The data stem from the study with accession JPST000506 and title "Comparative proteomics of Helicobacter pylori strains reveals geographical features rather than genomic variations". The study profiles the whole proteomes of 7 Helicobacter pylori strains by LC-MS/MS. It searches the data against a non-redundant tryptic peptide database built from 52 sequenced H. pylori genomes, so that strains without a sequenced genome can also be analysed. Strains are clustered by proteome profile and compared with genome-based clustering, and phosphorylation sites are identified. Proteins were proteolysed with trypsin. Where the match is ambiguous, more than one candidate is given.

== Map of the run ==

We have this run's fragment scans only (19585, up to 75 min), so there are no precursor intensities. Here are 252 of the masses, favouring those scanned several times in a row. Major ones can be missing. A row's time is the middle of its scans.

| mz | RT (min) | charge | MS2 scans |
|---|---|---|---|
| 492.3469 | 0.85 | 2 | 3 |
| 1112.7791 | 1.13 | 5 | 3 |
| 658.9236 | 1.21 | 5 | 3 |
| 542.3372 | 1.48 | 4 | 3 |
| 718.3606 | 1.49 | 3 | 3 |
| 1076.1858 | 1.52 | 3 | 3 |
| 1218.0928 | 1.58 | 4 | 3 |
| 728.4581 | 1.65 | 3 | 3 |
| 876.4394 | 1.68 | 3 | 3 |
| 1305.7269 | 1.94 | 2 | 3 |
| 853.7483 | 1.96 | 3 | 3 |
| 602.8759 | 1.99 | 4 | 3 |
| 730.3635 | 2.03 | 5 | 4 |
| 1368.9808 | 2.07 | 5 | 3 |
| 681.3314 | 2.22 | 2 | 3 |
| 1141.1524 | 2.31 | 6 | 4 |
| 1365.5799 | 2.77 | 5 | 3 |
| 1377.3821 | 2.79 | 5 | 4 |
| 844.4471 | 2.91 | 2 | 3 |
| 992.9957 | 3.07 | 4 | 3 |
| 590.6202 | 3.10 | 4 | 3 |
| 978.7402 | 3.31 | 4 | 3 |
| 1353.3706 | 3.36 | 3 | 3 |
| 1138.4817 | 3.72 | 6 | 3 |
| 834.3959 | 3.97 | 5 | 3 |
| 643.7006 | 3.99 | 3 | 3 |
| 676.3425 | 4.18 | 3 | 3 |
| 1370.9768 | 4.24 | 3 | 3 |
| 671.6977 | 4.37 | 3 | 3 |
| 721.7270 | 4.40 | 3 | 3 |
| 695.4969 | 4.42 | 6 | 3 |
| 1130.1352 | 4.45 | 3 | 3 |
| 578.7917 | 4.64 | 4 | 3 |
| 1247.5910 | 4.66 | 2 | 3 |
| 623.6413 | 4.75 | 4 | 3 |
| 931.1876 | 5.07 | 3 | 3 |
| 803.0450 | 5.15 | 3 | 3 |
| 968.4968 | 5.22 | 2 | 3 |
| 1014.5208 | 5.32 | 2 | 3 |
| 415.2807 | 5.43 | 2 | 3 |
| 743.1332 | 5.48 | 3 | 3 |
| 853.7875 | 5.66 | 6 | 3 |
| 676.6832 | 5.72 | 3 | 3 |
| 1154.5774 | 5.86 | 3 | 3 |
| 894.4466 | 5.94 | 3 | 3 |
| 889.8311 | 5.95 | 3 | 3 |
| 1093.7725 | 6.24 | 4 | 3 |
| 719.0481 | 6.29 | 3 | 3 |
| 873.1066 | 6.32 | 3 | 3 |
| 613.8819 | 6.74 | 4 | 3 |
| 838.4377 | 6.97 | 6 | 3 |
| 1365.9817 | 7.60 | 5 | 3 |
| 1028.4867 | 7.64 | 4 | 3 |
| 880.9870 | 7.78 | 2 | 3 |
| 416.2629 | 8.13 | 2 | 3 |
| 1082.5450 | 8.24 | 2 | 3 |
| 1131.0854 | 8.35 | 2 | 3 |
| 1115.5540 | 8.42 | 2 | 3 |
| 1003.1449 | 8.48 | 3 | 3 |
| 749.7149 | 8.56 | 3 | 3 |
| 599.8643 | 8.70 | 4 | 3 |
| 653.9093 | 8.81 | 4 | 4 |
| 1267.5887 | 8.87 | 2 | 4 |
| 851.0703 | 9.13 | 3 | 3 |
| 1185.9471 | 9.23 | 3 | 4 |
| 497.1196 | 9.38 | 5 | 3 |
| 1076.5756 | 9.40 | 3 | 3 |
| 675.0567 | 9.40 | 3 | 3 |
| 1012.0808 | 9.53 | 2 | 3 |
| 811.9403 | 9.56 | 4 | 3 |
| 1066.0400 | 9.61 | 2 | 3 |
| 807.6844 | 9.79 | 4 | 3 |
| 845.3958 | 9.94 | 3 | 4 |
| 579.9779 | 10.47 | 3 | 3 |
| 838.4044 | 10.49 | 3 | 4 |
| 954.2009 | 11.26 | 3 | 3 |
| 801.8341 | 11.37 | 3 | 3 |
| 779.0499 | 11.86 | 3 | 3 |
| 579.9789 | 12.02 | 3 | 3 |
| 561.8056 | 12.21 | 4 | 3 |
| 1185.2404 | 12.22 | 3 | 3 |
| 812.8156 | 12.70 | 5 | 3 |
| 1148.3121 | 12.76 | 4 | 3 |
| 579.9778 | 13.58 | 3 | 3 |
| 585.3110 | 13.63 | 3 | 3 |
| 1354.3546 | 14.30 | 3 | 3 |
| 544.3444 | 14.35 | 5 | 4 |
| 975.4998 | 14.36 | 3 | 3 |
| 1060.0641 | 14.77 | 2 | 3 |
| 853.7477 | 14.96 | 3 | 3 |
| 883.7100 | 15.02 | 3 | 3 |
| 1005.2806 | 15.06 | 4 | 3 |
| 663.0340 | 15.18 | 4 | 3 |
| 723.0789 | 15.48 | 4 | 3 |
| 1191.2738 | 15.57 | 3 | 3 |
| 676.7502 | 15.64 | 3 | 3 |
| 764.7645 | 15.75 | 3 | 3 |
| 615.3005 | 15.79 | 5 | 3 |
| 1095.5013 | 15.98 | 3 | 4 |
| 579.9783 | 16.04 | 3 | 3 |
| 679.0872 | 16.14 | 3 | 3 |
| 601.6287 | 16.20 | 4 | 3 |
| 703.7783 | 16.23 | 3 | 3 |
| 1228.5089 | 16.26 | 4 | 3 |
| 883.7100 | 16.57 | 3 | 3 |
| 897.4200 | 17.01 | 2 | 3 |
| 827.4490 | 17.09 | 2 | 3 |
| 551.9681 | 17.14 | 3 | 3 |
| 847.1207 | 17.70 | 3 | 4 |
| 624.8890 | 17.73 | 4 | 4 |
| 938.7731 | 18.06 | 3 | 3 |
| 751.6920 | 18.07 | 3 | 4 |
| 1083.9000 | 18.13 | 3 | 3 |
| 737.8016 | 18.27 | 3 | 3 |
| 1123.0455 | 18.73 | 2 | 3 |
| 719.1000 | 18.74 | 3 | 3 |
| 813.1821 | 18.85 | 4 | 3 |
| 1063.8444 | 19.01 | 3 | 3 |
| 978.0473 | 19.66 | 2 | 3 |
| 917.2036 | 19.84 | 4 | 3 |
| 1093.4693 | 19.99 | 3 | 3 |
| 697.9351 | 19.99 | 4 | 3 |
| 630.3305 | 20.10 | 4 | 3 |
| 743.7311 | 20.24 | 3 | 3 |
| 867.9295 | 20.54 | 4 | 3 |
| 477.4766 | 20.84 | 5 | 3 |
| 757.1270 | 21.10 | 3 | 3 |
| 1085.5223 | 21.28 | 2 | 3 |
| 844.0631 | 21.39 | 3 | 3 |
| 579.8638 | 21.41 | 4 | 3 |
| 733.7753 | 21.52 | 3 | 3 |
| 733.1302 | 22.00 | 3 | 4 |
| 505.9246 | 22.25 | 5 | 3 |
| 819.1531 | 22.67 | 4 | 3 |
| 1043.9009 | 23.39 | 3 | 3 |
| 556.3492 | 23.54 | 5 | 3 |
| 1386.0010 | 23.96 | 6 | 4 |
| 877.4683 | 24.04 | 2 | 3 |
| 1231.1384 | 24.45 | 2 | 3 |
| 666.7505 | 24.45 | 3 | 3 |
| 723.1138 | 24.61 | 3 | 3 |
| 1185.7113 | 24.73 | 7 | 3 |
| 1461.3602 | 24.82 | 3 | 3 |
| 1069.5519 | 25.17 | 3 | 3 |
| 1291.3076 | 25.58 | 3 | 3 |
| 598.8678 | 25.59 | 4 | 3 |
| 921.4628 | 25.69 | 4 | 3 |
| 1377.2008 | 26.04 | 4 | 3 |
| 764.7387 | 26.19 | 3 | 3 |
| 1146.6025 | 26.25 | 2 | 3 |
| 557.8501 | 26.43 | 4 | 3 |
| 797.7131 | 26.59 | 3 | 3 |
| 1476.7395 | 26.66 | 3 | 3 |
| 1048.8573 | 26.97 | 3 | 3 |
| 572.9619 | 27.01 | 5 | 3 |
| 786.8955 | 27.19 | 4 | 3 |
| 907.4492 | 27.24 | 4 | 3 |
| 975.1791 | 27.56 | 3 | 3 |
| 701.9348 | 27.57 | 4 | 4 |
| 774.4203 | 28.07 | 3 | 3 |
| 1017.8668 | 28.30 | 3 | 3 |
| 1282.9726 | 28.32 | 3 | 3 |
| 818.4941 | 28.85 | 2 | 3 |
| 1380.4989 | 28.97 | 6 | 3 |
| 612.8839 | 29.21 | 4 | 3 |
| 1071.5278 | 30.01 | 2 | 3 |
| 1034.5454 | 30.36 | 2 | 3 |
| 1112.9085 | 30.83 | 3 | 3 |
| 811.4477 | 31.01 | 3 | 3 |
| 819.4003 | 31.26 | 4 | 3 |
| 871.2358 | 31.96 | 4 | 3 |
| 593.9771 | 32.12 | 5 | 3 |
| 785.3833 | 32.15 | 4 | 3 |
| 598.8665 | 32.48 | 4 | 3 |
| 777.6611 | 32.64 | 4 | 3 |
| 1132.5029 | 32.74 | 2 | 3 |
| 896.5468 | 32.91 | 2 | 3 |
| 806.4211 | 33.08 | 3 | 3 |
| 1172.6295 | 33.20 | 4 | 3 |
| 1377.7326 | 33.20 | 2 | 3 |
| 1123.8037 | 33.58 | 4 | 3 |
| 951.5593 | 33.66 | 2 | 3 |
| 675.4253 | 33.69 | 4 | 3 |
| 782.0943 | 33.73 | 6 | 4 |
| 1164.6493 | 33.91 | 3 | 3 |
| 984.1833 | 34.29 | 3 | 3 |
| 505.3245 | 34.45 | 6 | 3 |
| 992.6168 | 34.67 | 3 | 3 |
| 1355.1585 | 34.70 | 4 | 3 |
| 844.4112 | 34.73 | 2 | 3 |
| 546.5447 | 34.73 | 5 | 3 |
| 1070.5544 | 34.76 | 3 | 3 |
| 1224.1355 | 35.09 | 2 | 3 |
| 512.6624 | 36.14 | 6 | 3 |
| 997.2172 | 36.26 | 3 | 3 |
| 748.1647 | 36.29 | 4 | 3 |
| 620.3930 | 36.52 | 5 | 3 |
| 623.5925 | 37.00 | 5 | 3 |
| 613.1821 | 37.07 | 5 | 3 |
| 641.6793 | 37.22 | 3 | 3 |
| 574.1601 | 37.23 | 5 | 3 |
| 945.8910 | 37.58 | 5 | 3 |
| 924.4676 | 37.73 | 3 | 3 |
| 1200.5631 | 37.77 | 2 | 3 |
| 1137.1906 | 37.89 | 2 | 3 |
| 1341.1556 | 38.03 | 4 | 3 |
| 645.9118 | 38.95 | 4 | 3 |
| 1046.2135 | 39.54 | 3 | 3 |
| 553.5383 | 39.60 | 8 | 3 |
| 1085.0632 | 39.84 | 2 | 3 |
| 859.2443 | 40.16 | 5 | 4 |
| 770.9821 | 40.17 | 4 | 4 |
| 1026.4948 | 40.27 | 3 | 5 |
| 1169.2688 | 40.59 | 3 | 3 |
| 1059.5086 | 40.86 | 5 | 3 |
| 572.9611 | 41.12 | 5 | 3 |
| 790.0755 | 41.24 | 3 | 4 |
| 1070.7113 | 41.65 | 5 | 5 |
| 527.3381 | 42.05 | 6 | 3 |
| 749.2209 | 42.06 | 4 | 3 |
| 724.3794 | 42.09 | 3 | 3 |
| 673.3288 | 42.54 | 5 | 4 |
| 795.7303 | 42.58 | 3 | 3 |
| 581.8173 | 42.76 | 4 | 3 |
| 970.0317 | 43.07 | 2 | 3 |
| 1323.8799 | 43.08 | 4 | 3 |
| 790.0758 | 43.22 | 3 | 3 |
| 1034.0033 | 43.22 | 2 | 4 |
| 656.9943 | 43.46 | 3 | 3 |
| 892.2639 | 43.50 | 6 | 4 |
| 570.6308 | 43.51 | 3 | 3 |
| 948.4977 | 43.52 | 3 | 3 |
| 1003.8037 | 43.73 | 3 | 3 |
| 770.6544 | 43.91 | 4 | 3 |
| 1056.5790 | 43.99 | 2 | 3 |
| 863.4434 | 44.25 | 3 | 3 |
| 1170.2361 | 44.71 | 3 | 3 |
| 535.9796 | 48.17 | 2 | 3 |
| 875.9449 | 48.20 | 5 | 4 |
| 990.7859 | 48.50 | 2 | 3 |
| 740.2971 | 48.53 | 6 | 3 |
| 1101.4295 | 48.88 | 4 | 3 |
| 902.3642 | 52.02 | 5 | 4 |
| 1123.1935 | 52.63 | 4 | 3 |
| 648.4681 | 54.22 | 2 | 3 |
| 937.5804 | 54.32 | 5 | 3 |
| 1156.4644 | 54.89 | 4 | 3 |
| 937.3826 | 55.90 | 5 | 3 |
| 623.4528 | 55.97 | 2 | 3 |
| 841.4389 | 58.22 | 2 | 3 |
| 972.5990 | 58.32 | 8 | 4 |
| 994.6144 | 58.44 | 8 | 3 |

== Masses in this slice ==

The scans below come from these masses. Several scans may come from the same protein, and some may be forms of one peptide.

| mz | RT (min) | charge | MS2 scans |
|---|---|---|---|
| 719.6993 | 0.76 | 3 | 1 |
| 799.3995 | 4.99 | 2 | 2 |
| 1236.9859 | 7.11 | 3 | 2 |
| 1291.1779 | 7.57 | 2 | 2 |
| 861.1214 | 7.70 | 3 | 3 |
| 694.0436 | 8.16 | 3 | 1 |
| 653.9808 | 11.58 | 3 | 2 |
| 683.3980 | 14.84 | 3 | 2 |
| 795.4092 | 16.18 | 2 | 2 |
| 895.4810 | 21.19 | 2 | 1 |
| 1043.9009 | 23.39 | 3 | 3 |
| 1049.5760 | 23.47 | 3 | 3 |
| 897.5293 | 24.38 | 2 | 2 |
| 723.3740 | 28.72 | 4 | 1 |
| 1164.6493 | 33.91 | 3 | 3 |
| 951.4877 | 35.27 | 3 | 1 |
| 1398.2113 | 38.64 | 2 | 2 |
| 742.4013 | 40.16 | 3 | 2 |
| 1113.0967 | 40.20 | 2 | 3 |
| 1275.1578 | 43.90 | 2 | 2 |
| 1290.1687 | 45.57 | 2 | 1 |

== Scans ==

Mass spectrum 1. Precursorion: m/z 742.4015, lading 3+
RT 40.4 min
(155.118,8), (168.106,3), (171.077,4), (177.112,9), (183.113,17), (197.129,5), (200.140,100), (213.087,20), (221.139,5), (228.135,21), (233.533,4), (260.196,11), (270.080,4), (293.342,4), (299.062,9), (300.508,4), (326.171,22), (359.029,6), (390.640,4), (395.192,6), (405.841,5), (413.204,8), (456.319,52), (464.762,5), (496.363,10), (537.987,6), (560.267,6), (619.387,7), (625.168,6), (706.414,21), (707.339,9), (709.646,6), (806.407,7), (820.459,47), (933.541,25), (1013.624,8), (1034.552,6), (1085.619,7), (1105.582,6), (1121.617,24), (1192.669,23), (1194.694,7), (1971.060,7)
Labelled peaks:
- y2, 260.196
- y4, 456.319
- y5, 619.387
- y6, 706.414
- y7, 820.459
- y8, 933.541
- y10, 1121.617
- y11, 1192.669
- b2, 228.135
- a2, 200.140
- int(PV), 197.129
- int(PD), 213.087
- int(LPD), 326.171
- int(PDLS), 413.204
- int(PDLSFF), 707.339
Interpretation: NLPDLSFFVASTLNSYPVLK [0.90]
Protein: a variant or close relative of Outer membrane protein assembly factor YaeT (A0A6F8EI13)

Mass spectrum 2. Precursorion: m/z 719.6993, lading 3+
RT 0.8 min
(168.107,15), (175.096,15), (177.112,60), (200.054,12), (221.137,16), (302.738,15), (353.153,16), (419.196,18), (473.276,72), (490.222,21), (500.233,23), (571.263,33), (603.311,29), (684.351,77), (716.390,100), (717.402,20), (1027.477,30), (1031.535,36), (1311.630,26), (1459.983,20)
Labelled peaks:
- y4, 490.222
- y5, 603.311
- y6, 716.390
- y9, 1031.535
- b3, 353.153
- b4, 500.233
- b5, 571.263
- b6, 684.351
- b9, 1027.477
Interpretation: (cam)-SHAFAIVDEVDSILIDEAR [0.65]; else SH(cam)AFAIVDEVDSILIDEAR [0.10]; else something unlisted [0.25]
The fragments leave the site open.
Protein: Protein translocase subunit SecA (secA, O25475), if the peptide is right

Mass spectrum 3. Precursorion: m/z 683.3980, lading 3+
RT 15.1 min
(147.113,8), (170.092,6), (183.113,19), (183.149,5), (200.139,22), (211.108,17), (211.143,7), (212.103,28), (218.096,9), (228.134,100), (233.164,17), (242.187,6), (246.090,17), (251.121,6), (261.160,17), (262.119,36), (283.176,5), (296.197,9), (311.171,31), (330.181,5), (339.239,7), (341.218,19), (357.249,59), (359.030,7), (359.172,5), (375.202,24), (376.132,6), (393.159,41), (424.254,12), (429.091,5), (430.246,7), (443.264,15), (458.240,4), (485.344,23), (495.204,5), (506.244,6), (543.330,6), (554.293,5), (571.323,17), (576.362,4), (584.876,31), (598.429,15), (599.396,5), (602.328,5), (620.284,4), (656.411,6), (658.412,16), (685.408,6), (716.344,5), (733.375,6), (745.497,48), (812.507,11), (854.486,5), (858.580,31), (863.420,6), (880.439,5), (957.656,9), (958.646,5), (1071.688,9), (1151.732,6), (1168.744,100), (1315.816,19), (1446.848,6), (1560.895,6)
Labelled peaks:
- y1, 147.113
- y3, 357.249
- y4, 485.344
- y5, 598.429
- y6, 745.497
- y7, 858.580
- y8, 957.656
- y9, 1071.688
- y10, 1168.744
- y10++, 584.876
- y11, 1315.816
- y11++, 658.412
- y12, 1446.848
- y13, 1560.895
- y14++, 854.486
- b2, 228.134
- b3, 341.218
- b5, 602.328
- b6, 733.375
- b7, 880.439
- y2-H2O, 242.187
- y3-H2O, 339.239
- y10-NH3++, 576.362
- b2-NH3, 211.108
- b6-NH3, 716.344
- a2, 200.139
- int(PL-CO), 183.149
- int(PL), 211.143
- int(PN), 212.103
- int(NM-CO), 218.096
- int(LF-CO), 233.164
- int(NM), 246.090
- int(LF), 261.160
- int(FN), 262.119
- int(PNV), 311.171
- int(FPN), 359.172
- int(NLF), 375.202
- int(FNM), 393.159
- int(PNVI), 424.254
- int(FPNV), 458.240
- int(LFNM), 506.244
- int(PNVIF), 571.323
Interpretation: INLFNMFPNVIFLKPLK [0.70]; else INLFNMFPNVIFIKPLK [0.25]
Mass alone cannot separate the I and L versions.
Protein: DUF1523 domain-containing protein (C2R72_00290, A0A2T6VYL2)

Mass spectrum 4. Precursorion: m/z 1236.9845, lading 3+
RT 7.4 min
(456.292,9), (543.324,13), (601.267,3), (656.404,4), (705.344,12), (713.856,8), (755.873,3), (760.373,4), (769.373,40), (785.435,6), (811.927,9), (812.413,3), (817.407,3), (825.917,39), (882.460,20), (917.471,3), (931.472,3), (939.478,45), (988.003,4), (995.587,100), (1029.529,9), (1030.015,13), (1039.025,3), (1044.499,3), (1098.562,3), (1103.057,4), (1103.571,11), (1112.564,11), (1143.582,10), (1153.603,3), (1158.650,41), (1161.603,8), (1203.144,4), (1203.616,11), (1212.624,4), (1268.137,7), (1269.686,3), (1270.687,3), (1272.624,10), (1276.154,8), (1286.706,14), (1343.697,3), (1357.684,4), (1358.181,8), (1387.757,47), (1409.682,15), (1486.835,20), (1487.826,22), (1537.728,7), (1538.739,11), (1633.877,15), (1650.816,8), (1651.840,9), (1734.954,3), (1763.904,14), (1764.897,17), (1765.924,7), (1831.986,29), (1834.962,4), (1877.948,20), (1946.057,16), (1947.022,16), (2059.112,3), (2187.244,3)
Labelled peaks:
- y4, 456.292
- y5, 543.324
- y6, 656.404
- y9, 995.587
- y10, 1158.650
- y11, 1286.706
- y12, 1387.757
- y13, 1486.835
- y14, 1633.877
- y15, 1734.954
- y16, 1831.986
- y17, 1946.057
- y18, 2059.112
- b9, 1044.499
- b10, 1143.582
- b11, 1272.624
- b12, 1409.682
- b12++, 705.344
- b13, 1537.728
- b13++, 769.373
- b14, 1650.816
- b14++, 825.917
- b15, 1763.904
- b15++, 882.460
- b16, 1877.948
- b16++, 939.478
- b17++, 988.003
- b20++, 1161.603
- b22++, 1276.154
- b23++, 1357.684
- y11-NH3, 1269.686
- b14-NH3++, 817.407
- b18-H2O++, 1029.529
- b18-NH3++, 1030.015
- b19-H2O++, 1103.057
- b21-NH3++, 1203.616
- y11-NH3 M+1, 1270.687
- b23++ M+1, 1358.181
- y13 M+1, 1487.826
- b13 M+1, 1538.739
- b15 M+1, 1764.897
Interpretation: LLAEAFDHFVEHQLINPTFVTQYPIEISPLAR [0.99]
Protein: Lysine--tRNA ligase (lysS, P56126)

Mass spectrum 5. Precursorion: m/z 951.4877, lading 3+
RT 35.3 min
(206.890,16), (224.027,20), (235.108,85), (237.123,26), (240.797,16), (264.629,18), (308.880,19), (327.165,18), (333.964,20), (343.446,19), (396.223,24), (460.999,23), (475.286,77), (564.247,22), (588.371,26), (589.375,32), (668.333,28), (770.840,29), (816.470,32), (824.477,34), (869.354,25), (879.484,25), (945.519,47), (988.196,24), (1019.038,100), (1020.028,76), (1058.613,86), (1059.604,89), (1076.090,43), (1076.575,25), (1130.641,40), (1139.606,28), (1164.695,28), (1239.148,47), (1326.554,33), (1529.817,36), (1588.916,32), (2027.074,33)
Labelled peaks:
- y6, 824.477
- y9, 1164.695
- y16++, 1019.038
- y18++, 1139.606
- a2, 235.108
- int(PTQ), 327.165
Interpretation: DFNPTQLSC(cam)FITYTNLITH(cam)QIIR [0.35]; else something unlisted [0.65]
Protein: a variant or close relative of tRNA uridine 5-carboxymethylaminomethyl modification enzyme MnmG (mnmG, P56138), if the peptide is right

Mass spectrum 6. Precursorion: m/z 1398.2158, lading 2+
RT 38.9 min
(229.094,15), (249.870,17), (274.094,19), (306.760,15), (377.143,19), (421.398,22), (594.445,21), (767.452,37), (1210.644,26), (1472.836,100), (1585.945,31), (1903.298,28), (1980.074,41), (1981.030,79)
Labelled peaks:
- y6, 767.452
- y12, 1472.836
- y16, 1980.074
- b3, 377.143
Interpretation: DFNPTQLSC(cam)FITYTNLITHQIIR [0.60]; else something unlisted [0.40]
Protein: a variant or close relative of tRNA uridine 5-carboxymethylaminomethyl modification enzyme MnmG (mnmG, P56138), if the peptide is right

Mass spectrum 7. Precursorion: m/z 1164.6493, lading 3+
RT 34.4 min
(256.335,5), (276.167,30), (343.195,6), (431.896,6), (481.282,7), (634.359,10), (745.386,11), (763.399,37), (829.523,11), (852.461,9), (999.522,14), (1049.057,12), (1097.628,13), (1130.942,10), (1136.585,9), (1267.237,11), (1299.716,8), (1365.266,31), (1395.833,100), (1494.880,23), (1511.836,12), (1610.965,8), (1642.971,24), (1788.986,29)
Labelled peaks:
- y2, 276.167
- y7, 829.523
- y12, 1395.833
- y13, 1494.880
- y24++, 1365.266
- b4, 343.195
- b6, 634.359
- b7, 763.399
- b12, 1299.716
- b16++, 852.461
- b18++, 999.522
- b19++, 1049.057
- b7-H2O, 745.386
Interpretation: ITAGKYEPTPLQPGIHFFVPIIQDILIVDTR [0.90]
Protein: Band 7 domain-containing protein (BIZ48_00650, A0A024C3S1)

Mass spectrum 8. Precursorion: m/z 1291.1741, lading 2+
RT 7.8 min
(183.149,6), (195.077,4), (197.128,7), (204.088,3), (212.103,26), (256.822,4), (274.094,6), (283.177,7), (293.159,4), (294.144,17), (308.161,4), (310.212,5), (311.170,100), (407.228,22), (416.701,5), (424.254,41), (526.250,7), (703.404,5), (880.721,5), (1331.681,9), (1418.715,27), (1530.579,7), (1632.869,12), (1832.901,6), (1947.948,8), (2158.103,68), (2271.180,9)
Labelled peaks:
- y6, 703.404
- y12, 1331.681
- y13, 1418.715
- y15, 1632.869
- y17, 1832.901
- y18, 1947.948
- y20, 2158.103
- y21, 2271.180
- b2, 212.103
- b3, 311.170
- b4, 424.254
- b2-NH3, 195.077
- b3-H2O, 293.159
- b3-NH3, 294.144
- b4-NH3, 407.228
- a3, 283.177
- int(PV), 197.128
- int(PVL), 310.212
- int(PIDAE), 526.250
Interpretation: NPVLPIDAETLSADEALEC(cam)VLLAK [0.90]
Protein: Biotin synthase (bioB, O25956)

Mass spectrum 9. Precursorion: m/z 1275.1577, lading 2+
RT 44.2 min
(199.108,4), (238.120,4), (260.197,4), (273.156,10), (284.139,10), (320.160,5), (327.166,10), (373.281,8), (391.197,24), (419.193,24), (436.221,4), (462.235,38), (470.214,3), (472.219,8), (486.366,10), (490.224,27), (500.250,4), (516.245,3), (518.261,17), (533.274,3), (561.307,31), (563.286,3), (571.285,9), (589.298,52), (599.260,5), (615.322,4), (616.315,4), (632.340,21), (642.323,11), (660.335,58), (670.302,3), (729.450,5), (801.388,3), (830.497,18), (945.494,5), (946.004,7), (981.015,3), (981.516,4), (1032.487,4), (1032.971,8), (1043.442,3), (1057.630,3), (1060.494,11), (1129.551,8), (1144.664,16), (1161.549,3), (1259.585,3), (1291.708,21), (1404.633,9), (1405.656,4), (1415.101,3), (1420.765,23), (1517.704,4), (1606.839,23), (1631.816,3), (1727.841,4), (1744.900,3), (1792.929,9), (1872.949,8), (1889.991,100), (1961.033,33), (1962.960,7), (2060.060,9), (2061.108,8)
Labelled peaks:
- y2, 260.197
- y3, 373.281
- y4, 486.366
- y6, 729.450
- y7, 830.497
- y9, 1057.630
- y10, 1144.664
- y11, 1291.708
- y12, 1420.765
- y13, 1606.839
- y14, 1792.929
- y15, 1889.991
- y15++, 945.494
- y16, 1961.033
- y16++, 981.015
- y17, 2060.060
- b4, 327.166
- b5, 490.224
- b6, 589.298
- b7, 660.335
- b10, 1129.551
- b12, 1405.656
- y15-NH3, 1872.949
- b5-H2O, 472.219
- b6-H2O, 571.285
- b7-H2O, 642.323
- a5, 462.235
- a6, 561.307
- a7, 632.340
- int(PT), 199.108
- int(PW), 284.139
- int(GYV), 320.160
- int(GYVA), 391.197
- int(PTGY), 419.193
- int(PTGYV), 518.261
- int(PWWE), 599.260
- y15++ M+1, 946.004
- y16++ M+1, 981.516
Interpretation: APTGYVAPWWEFSNITNELLLK [0.99]
Protein: Peptidoglycan deacetylase (pgdA, O25080)

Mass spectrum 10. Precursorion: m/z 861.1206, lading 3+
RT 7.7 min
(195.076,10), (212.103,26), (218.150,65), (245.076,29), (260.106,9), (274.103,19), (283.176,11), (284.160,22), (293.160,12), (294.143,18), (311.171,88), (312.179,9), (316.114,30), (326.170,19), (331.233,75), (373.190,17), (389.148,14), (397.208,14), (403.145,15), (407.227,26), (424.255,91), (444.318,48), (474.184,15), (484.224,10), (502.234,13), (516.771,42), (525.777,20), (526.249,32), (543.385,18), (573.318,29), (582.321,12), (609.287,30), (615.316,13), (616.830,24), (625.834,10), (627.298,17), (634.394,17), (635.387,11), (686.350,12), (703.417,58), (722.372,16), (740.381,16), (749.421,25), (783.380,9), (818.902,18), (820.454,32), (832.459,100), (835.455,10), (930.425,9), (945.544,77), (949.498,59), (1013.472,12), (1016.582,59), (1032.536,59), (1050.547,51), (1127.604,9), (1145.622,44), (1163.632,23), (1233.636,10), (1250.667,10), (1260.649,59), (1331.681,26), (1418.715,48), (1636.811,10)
The same neutral mass as scan 8, at another charge and at about the same time. Recurring here: that scan's b2, b3, b4, y6, y12 and y13.
Labelled peaks:
- y2, 218.150
- y3, 331.233
- y4, 444.318
- y5, 543.385
- y6, 703.417
- y7, 832.459
- y8, 945.544
- y9, 1016.582
- y10, 1145.622
- y10++, 573.318
- y11, 1260.649
- y12, 1331.681
- y13, 1418.715
- b2, 212.103
- b3, 311.171
- b4, 424.255
- b6, 634.394
- b7, 749.421
- b8, 820.454
- b9, 949.498
- b10, 1050.547
- b11, 1163.632
- b12, 1250.667
- b16, 1636.811
- y10-H2O, 1127.604
- b2-NH3, 195.076
- b3-H2O, 293.160
- b3-NH3, 294.143
- b4-NH3, 407.227
- b10-H2O, 1032.536
- b12-NH3, 1233.636
- a3, 283.176
- int(DE), 245.076
- int(C(cam)V), 260.106
- int(SAD), 274.103
- int(DAE), 316.114
- int(PID), 326.170
- int(C(cam)VL), 373.190
- int(EC(cam)V), 389.148
- int(PIDA), 397.208
- int(SADE), 403.145
- int(LEC(cam)V), 502.234
- int(PIDAE), 526.249
- int(PIDAET), 627.298
Interpretation: NPVLPIDAETLSADEALEC(cam)VLLAK [0.99]
Protein: Biotin synthase (bioB, O25956)

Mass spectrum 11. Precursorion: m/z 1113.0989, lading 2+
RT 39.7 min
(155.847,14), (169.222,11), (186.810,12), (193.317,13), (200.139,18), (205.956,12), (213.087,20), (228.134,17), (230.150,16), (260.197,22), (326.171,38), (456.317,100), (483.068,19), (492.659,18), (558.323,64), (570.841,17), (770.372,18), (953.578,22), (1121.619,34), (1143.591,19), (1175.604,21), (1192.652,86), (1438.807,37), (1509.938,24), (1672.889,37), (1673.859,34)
The same neutral mass as scan 1, at another charge. Recurring here: that scan's b2, y2, y4, y10 and y11.
Labelled peaks:
- y2, 260.197
- y4, 456.317
- y10, 1121.619
- y11, 1192.652
- y15, 1672.889
- b2, 228.134
- b7-NH3, 770.372
- a2, 200.139
- int(PD), 213.087
- int(LPD), 326.171
Interpretation: NLPDLSFFVASTLNSYPVLK [0.90]
Protein: a variant or close relative of Outer membrane protein assembly factor YaeT (A0A6F8EI13)

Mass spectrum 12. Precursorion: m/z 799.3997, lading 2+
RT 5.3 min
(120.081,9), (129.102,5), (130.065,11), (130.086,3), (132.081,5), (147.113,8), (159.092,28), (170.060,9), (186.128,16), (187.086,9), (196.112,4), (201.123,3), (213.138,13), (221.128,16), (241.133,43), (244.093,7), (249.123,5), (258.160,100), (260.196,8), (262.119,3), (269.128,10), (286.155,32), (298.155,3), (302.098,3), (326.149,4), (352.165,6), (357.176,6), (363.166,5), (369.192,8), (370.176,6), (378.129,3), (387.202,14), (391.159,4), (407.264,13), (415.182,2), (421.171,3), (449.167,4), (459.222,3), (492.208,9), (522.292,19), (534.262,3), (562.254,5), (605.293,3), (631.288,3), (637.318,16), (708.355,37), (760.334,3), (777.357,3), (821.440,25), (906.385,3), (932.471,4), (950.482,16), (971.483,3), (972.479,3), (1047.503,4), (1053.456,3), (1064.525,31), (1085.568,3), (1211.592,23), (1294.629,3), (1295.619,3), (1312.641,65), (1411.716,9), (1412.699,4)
Labelled peaks:
- y1, 147.113
- y2, 260.196
- y3, 407.264
- y4, 522.292
- y5, 637.318
- y6, 708.355
- y7, 821.440
- y8, 950.482
- y9, 1064.525
- y10, 1211.592
- y11, 1312.641
- y12, 1411.716
- b2, 286.155
- b3, 387.202
- b6, 777.357
- y1-H2O, 129.102
- y1-NH3, 130.086
- y8-H2O, 932.471
- y9-NH3, 1047.503
- y11-H2O, 1294.629
- y11-NH3, 1295.619
- b3-H2O, 369.192
- b5-NH3, 631.288
- b6-NH3, 760.334
- a2, 258.160
- int(VT), 201.123
- int(TF-CO), 221.128
- int(NE), 244.093
- int(TF), 249.123
- int(FN), 262.119
- int(ADD), 302.098
- int(NEI), 357.176
- int(TFN), 363.166
- int(DDF), 378.129
- int(FNE), 391.159
- int(IADD), 415.182
- int(ADDF), 449.167
- int(TFNE), 492.208
- imm F, 120.081
- imm W, 159.092
Interpretation: WVTFNEIADDFLK [0.99]
Protein: Peptidoglycan deacetylase (pgdA, O25080)

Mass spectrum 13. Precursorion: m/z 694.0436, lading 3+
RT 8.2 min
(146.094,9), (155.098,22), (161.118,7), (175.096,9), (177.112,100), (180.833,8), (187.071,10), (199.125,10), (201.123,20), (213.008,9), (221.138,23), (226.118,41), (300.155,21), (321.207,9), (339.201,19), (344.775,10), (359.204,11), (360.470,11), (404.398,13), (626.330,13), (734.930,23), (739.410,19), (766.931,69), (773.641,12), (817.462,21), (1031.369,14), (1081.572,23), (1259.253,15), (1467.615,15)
Labelled peaks:
- y5, 626.330
- y6, 739.410
- y9, 1081.572
- y13++, 766.931
- y14++, 817.462
- b2, 187.071
- b3, 300.155
- y13-CH4SO++, 734.930
- int(PQL), 339.201
Interpretation: ADLFTPQLINEVIGM(ox)FKK [0.90]
Protein: Ribonucleoside-diphosphate reductase subunit beta (nrdB, P55983)

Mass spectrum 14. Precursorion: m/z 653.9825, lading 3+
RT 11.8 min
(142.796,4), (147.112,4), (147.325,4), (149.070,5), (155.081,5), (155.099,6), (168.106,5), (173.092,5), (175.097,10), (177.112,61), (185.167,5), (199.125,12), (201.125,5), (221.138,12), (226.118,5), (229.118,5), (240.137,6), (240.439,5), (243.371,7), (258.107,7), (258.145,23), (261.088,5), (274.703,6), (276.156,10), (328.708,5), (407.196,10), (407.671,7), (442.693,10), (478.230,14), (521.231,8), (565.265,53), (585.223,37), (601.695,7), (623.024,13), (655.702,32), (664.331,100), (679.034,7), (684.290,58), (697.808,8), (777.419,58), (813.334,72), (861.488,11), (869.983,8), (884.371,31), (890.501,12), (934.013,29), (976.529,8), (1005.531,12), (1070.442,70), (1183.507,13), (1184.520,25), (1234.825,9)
Labelled peaks:
- y1, 147.112
- y2, 276.156
- y3, 407.196
- y4, 478.230
- y5, 565.265
- y6, 664.331
- y7, 777.419
- y8, 890.501
- y9, 1005.531
- b4, 585.223
- b5, 684.290
- b6, 813.334
- b7, 884.371
- b7++, 442.693
- b9, 1070.442
- b10, 1183.507
- y2-H2O, 258.145
- int(VE-CO), 201.125
- int(VE), 229.118
- int(AAD), 258.107
- int(ME), 261.088
Interpretation: (cam)-HM(ox)GWVEAADLIVSAMEK [0.55]; else H(cam)M(ox)GWVEAADLIVSAMEK [0.15]; else something unlisted [0.30]
The fragments leave the site open.
Protein: Isocitrate dehydrogenase [NADP] (icd, P56063), if the peptide is right

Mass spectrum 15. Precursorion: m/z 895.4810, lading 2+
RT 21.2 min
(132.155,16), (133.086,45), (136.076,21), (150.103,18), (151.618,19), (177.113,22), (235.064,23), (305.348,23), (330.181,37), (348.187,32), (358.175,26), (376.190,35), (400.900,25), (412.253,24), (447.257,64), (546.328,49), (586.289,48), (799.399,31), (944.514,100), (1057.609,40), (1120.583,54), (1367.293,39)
Labelled peaks:
- y3, 348.187
- y4, 447.257
- y5, 546.328
- y9, 944.514
- y10, 1057.609
- b3, 358.175
- b5, 586.289
- a3, 330.181
- int(FLD), 376.190
Interpretation: (pyro)-QVFLDFIGNNLVVSNK [0.90]
Protein: histidine kinase (BIZ48_00220, A0A1Q9JAV6)

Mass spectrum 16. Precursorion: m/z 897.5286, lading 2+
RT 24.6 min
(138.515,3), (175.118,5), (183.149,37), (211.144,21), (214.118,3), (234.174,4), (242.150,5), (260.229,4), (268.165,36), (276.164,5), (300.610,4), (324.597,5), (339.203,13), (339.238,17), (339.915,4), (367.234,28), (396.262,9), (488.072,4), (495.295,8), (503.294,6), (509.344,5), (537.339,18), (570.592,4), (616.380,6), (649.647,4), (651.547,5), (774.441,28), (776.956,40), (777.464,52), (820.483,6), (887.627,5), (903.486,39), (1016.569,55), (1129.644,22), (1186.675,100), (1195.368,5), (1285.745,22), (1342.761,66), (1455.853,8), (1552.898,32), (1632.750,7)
Labelled peaks:
- y1, 175.118
- y2, 276.164
- y4, 503.294
- y5, 616.380
- y7, 774.441
- y8, 903.486
- y9, 1016.569
- y10, 1129.644
- y11, 1186.675
- y12, 1285.745
- y13, 1342.761
- y14, 1455.853
- y15, 1552.898
- y15++, 776.956
- b3, 242.150
- b4, 339.203
- int(IP-CO), 183.149
- int(IP), 211.144
- int(GVG), 214.118
- int(PIG), 268.165
- int(PIGV), 367.234
- int(PIGVGL), 537.339
- y15++ M+1, 777.464
Interpretation: GAIPIGVGLIESAINLTR [0.99]
Protein: Purine-nucleoside phosphorylase (F7218_02830, A0A7K1NZK8)

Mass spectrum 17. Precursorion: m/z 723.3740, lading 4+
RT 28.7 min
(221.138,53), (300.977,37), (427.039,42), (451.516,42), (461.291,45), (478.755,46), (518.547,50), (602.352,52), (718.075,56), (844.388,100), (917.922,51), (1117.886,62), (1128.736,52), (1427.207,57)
Labelled peaks:
- y5, 602.352
- b14++, 844.388
- b15++, 917.922
Interpretation: DRNLQVFMTTHSQEFVEILDQVIK [0.60]; else something unlisted [0.40]
Protein: AAA family ATPase (EGW01_00280, A0A3N5CPK3), if the peptide is right

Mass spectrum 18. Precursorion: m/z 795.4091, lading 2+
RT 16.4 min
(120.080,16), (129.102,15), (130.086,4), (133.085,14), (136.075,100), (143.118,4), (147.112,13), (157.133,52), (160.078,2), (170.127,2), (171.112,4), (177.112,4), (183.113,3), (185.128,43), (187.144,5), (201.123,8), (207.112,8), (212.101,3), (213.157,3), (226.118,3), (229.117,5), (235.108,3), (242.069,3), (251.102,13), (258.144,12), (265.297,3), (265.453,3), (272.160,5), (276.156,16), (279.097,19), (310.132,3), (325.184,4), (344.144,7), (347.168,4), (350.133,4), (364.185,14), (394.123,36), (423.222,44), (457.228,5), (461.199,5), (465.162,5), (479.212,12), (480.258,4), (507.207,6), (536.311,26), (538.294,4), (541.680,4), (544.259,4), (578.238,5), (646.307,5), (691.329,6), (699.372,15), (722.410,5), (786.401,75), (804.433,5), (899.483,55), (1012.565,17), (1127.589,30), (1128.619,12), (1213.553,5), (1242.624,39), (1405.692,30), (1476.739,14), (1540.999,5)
Labelled peaks:
- y1, 147.112
- y2, 276.156
- y3, 423.222
- y4, 536.311
- y5, 699.372
- y6, 786.401
- y7, 899.483
- y8, 1012.565
- y9, 1127.589
- y10, 1242.624
- y11, 1405.692
- y12, 1476.739
- b2, 185.128
- b5, 578.238
- b6, 691.329
- y1-H2O, 129.102
- y1-NH3, 130.086
- y2-H2O, 258.144
- a2, 157.133
- int(LS-H2O), 183.113
- int(LS), 201.123
- int(AY-CO), 207.112
- int(DL), 229.117
- int(AY), 235.108
- int(SY), 251.102
- int(YD), 279.097
- int(DDL), 344.144
- int(AYD), 350.133
- int(LSY), 364.185
- int(YDD), 394.123
- int(DDLL), 457.228
- int(AYDD), 465.162
- int(YDDL), 507.207
- imm F, 120.080
- imm Y, 136.075
Interpretation: LAYDDLLSYLFEK [0.99]
Protein: site-specific DNA-methyltransferase (adenine-specific) (HGK51_02230, A0ABD7CBD6)

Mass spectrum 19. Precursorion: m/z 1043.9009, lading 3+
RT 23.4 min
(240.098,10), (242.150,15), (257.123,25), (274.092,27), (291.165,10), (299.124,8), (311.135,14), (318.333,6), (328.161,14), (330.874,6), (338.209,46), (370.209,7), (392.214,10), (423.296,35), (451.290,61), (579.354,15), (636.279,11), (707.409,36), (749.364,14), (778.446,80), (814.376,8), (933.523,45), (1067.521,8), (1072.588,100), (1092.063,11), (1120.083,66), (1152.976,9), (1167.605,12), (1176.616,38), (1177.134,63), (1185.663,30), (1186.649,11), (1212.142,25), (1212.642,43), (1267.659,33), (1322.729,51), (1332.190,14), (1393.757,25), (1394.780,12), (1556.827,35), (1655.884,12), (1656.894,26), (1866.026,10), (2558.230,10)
Labelled peaks:
- y3, 291.165
- y4, 392.214
- y6, 636.279
- y7, 749.364
- y10, 1072.588
- y11, 1185.663
- y12, 1322.729
- y13, 1393.757
- y14, 1556.827
- y15, 1655.884
- y17, 1866.026
- y17++, 933.523
- y21++, 1120.083
- y22++, 1176.616
- y23++, 1212.142
- b3, 338.209
- b4, 451.290
- b5, 579.354
- b6, 707.409
- b7, 778.446
- y22-H2O++, 1167.605
- y24-NH3++, 1267.659
- a4, 423.296
- int(IQ), 242.150
- int(QQ), 257.123
- int(QQA), 328.161
- int(IQQ), 370.209
- y23++ M+1, 1212.642
Interpretation: (pyro)-QILIQQALGSNDPIVYAHLPIILDETSGK [0.99]
Protein: GlutamylGlutaminyl-tRNA synthetase (gltX2, Q9ZLJ1)

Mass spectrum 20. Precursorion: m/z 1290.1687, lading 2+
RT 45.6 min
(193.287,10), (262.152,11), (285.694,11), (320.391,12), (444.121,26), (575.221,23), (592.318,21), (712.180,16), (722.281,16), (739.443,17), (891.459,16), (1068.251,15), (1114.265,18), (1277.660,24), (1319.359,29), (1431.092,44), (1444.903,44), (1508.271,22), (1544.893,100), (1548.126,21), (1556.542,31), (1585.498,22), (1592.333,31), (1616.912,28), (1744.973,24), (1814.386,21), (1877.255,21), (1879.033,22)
Labelled peaks:
- y7, 739.443
- y14, 1544.893
- y16, 1744.973
- b5, 575.221
- b6, 722.281
- b4-H2O, 444.121
- int(PVFFT), 592.318
Interpretation: EGC(cam)DLFIEAPVFFTTIALGHTIK [0.60]; else something unlisted [0.40]
Protein: Chaperone protein DnaJ (dnaJ, A0AAE7PJU8), if the peptide is right

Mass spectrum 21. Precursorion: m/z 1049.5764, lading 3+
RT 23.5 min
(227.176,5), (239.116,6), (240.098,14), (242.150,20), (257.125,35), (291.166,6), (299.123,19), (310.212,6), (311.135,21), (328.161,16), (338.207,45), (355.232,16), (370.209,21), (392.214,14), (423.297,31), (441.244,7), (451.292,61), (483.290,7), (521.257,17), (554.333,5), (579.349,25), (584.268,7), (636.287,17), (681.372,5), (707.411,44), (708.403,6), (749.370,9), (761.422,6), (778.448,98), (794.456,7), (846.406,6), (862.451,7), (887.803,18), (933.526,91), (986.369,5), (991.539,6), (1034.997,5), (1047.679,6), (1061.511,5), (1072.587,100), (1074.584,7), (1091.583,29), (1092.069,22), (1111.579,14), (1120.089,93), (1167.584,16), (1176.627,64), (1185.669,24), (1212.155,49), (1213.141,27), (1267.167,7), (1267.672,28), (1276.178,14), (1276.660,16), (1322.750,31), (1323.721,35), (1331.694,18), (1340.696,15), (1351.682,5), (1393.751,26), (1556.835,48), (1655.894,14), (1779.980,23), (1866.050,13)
Against scan 19, this peptide measures about 17.03 Da heavier. The peaks in common include that scan's y13, y14, y15, y17, y17++, y21++, y22++ and y23++. Moved by the same mass: that scan's b3 to 355.232.
Labelled peaks:
- y3, 291.166
- y4, 392.214
- y5, 521.257
- y6, 636.287
- y7, 749.370
- y8, 862.451
- y10, 1072.587
- y11, 1185.669
- y12, 1322.750
- y13, 1393.751
- y14, 1556.835
- y15, 1655.894
- y17, 1866.050
- y17++, 933.526
- y20++, 1091.583
- y21++, 1120.089
- y22++, 1176.627
- y23++, 1212.155
- y24++, 1276.178
- b2, 242.150
- b3, 355.232
- y21-NH3++, 1111.579
- y24-H2O++, 1267.167
- y24-NH3++, 1267.672
- y25-NH3++, 1331.694
- b3-NH3, 338.207
- b4-NH3, 451.292
- b5-NH3, 579.349
- b6-NH3, 707.411
- b7-NH3, 778.448
- int(IL), 227.176
- int(QQ), 257.125
- int(PIV), 310.212
- int(QQA), 328.161
- int(IQQ), 370.209
- int(IQQA), 441.244
- int(LIQQ), 483.290
- int(PIVYAH), 681.372
Interpretation: QILIQQALGSNDPIVYAHLPIILDETSGK [0.99]
Protein: GlutamylGlutaminyl-tRNA synthetase (gltX2, Q9ZLJ1)

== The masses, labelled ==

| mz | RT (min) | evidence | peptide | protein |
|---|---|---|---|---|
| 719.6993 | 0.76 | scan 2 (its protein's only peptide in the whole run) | (cam)-SHAFAIVDEVDSILIDEAR (uncertain) | secA, if the peptide is right (rests on one peptide) |
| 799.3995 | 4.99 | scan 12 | WVTFNEIADDFLK | pgdA |
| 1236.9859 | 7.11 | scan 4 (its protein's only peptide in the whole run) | LLAEAFDHFVEHQLINPTFVTQYPIEISPLAR | lysS (rests on one peptide) |
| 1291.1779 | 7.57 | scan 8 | NPVLPIDAETLSADEALEC(cam)VLLAK | bioB |
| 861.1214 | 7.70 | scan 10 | NPVLPIDAETLSADEALEC(cam)VLLAK | bioB |
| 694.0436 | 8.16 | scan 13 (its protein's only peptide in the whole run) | ADLFTPQLINEVIGM(ox)FKK | nrdB (rests on one peptide) |
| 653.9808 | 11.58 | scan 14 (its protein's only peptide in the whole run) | (cam)-HM(ox)GWVEAADLIVSAMEK (uncertain) | icd, if the peptide is right (rests on one peptide) |
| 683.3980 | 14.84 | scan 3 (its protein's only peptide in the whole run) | INLFNMFPNVIFLKPLK (I or L uncertain) | DUF1523 domain-containing protein (A0A2T6VYL2) (rests on one peptide) |
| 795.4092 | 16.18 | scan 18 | LAYDDLLSYLFEK | site-specific DNA-methyltransferase (adenine-specific) (A0ABD7CBD6) |
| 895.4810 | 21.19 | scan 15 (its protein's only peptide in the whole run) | (pyro)-QVFLDFIGNNLVVSNK | histidine kinase (A0A1Q9JAV6) (rests on one peptide) |
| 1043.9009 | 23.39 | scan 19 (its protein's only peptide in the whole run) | (pyro)-QILIQQALGSNDPIVYAHLPIILDETSGK | gltX2 (rests on one peptide) |
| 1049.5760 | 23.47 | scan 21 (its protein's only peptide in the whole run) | QILIQQALGSNDPIVYAHLPIILDETSGK | gltX2 (rests on one peptide) |
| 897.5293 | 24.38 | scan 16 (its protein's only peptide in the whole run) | GAIPIGVGLIESAINLTR | Purine-nucleoside phosphorylase (A0A7K1NZK8) (rests on one peptide) |
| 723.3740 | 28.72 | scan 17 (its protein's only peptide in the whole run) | DRNLQVFMTTHSQEFVEILDQVIK (uncertain) | AAA family ATPase (A0A3N5CPK3), if the peptide is right (rests on one peptide) |
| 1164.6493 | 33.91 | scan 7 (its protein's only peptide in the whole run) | ITAGKYEPTPLQPGIHFFVPIIQDILIVDTR | Band 7 domain-containing protein (A0A024C3S1) (rests on one peptide) |
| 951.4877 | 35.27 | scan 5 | DFNPTQLSC(cam)FITYTNLITH(cam)QIIR (only a guess) | a variant or close relative of mnmG, if the peptide is right |
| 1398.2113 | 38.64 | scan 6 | DFNPTQLSC(cam)FITYTNLITHQIIR (uncertain) | a variant or close relative of mnmG, if the peptide is right |
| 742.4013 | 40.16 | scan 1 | NLPDLSFFVASTLNSYPVLK | a variant or close relative of Outer membrane protein assembly factor YaeT (A0A6F8EI13) |
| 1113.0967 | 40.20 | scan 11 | NLPDLSFFVASTLNSYPVLK | a variant or close relative of Outer membrane protein assembly factor YaeT (A0A6F8EI13) |
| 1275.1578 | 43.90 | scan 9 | APTGYVAPWWEFSNITNELLLK | pgdA |
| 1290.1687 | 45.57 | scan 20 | EGC(cam)DLFIEAPVFFTTIALGHTIK (uncertain) | dnaJ, if the peptide is right |

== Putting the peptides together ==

- Scans 9 and 12: 2 peptides of Peptidoglycan deacetylase (pgdA, O25080). These scans cover residues 119-140 and 275-287 of its 293 residues.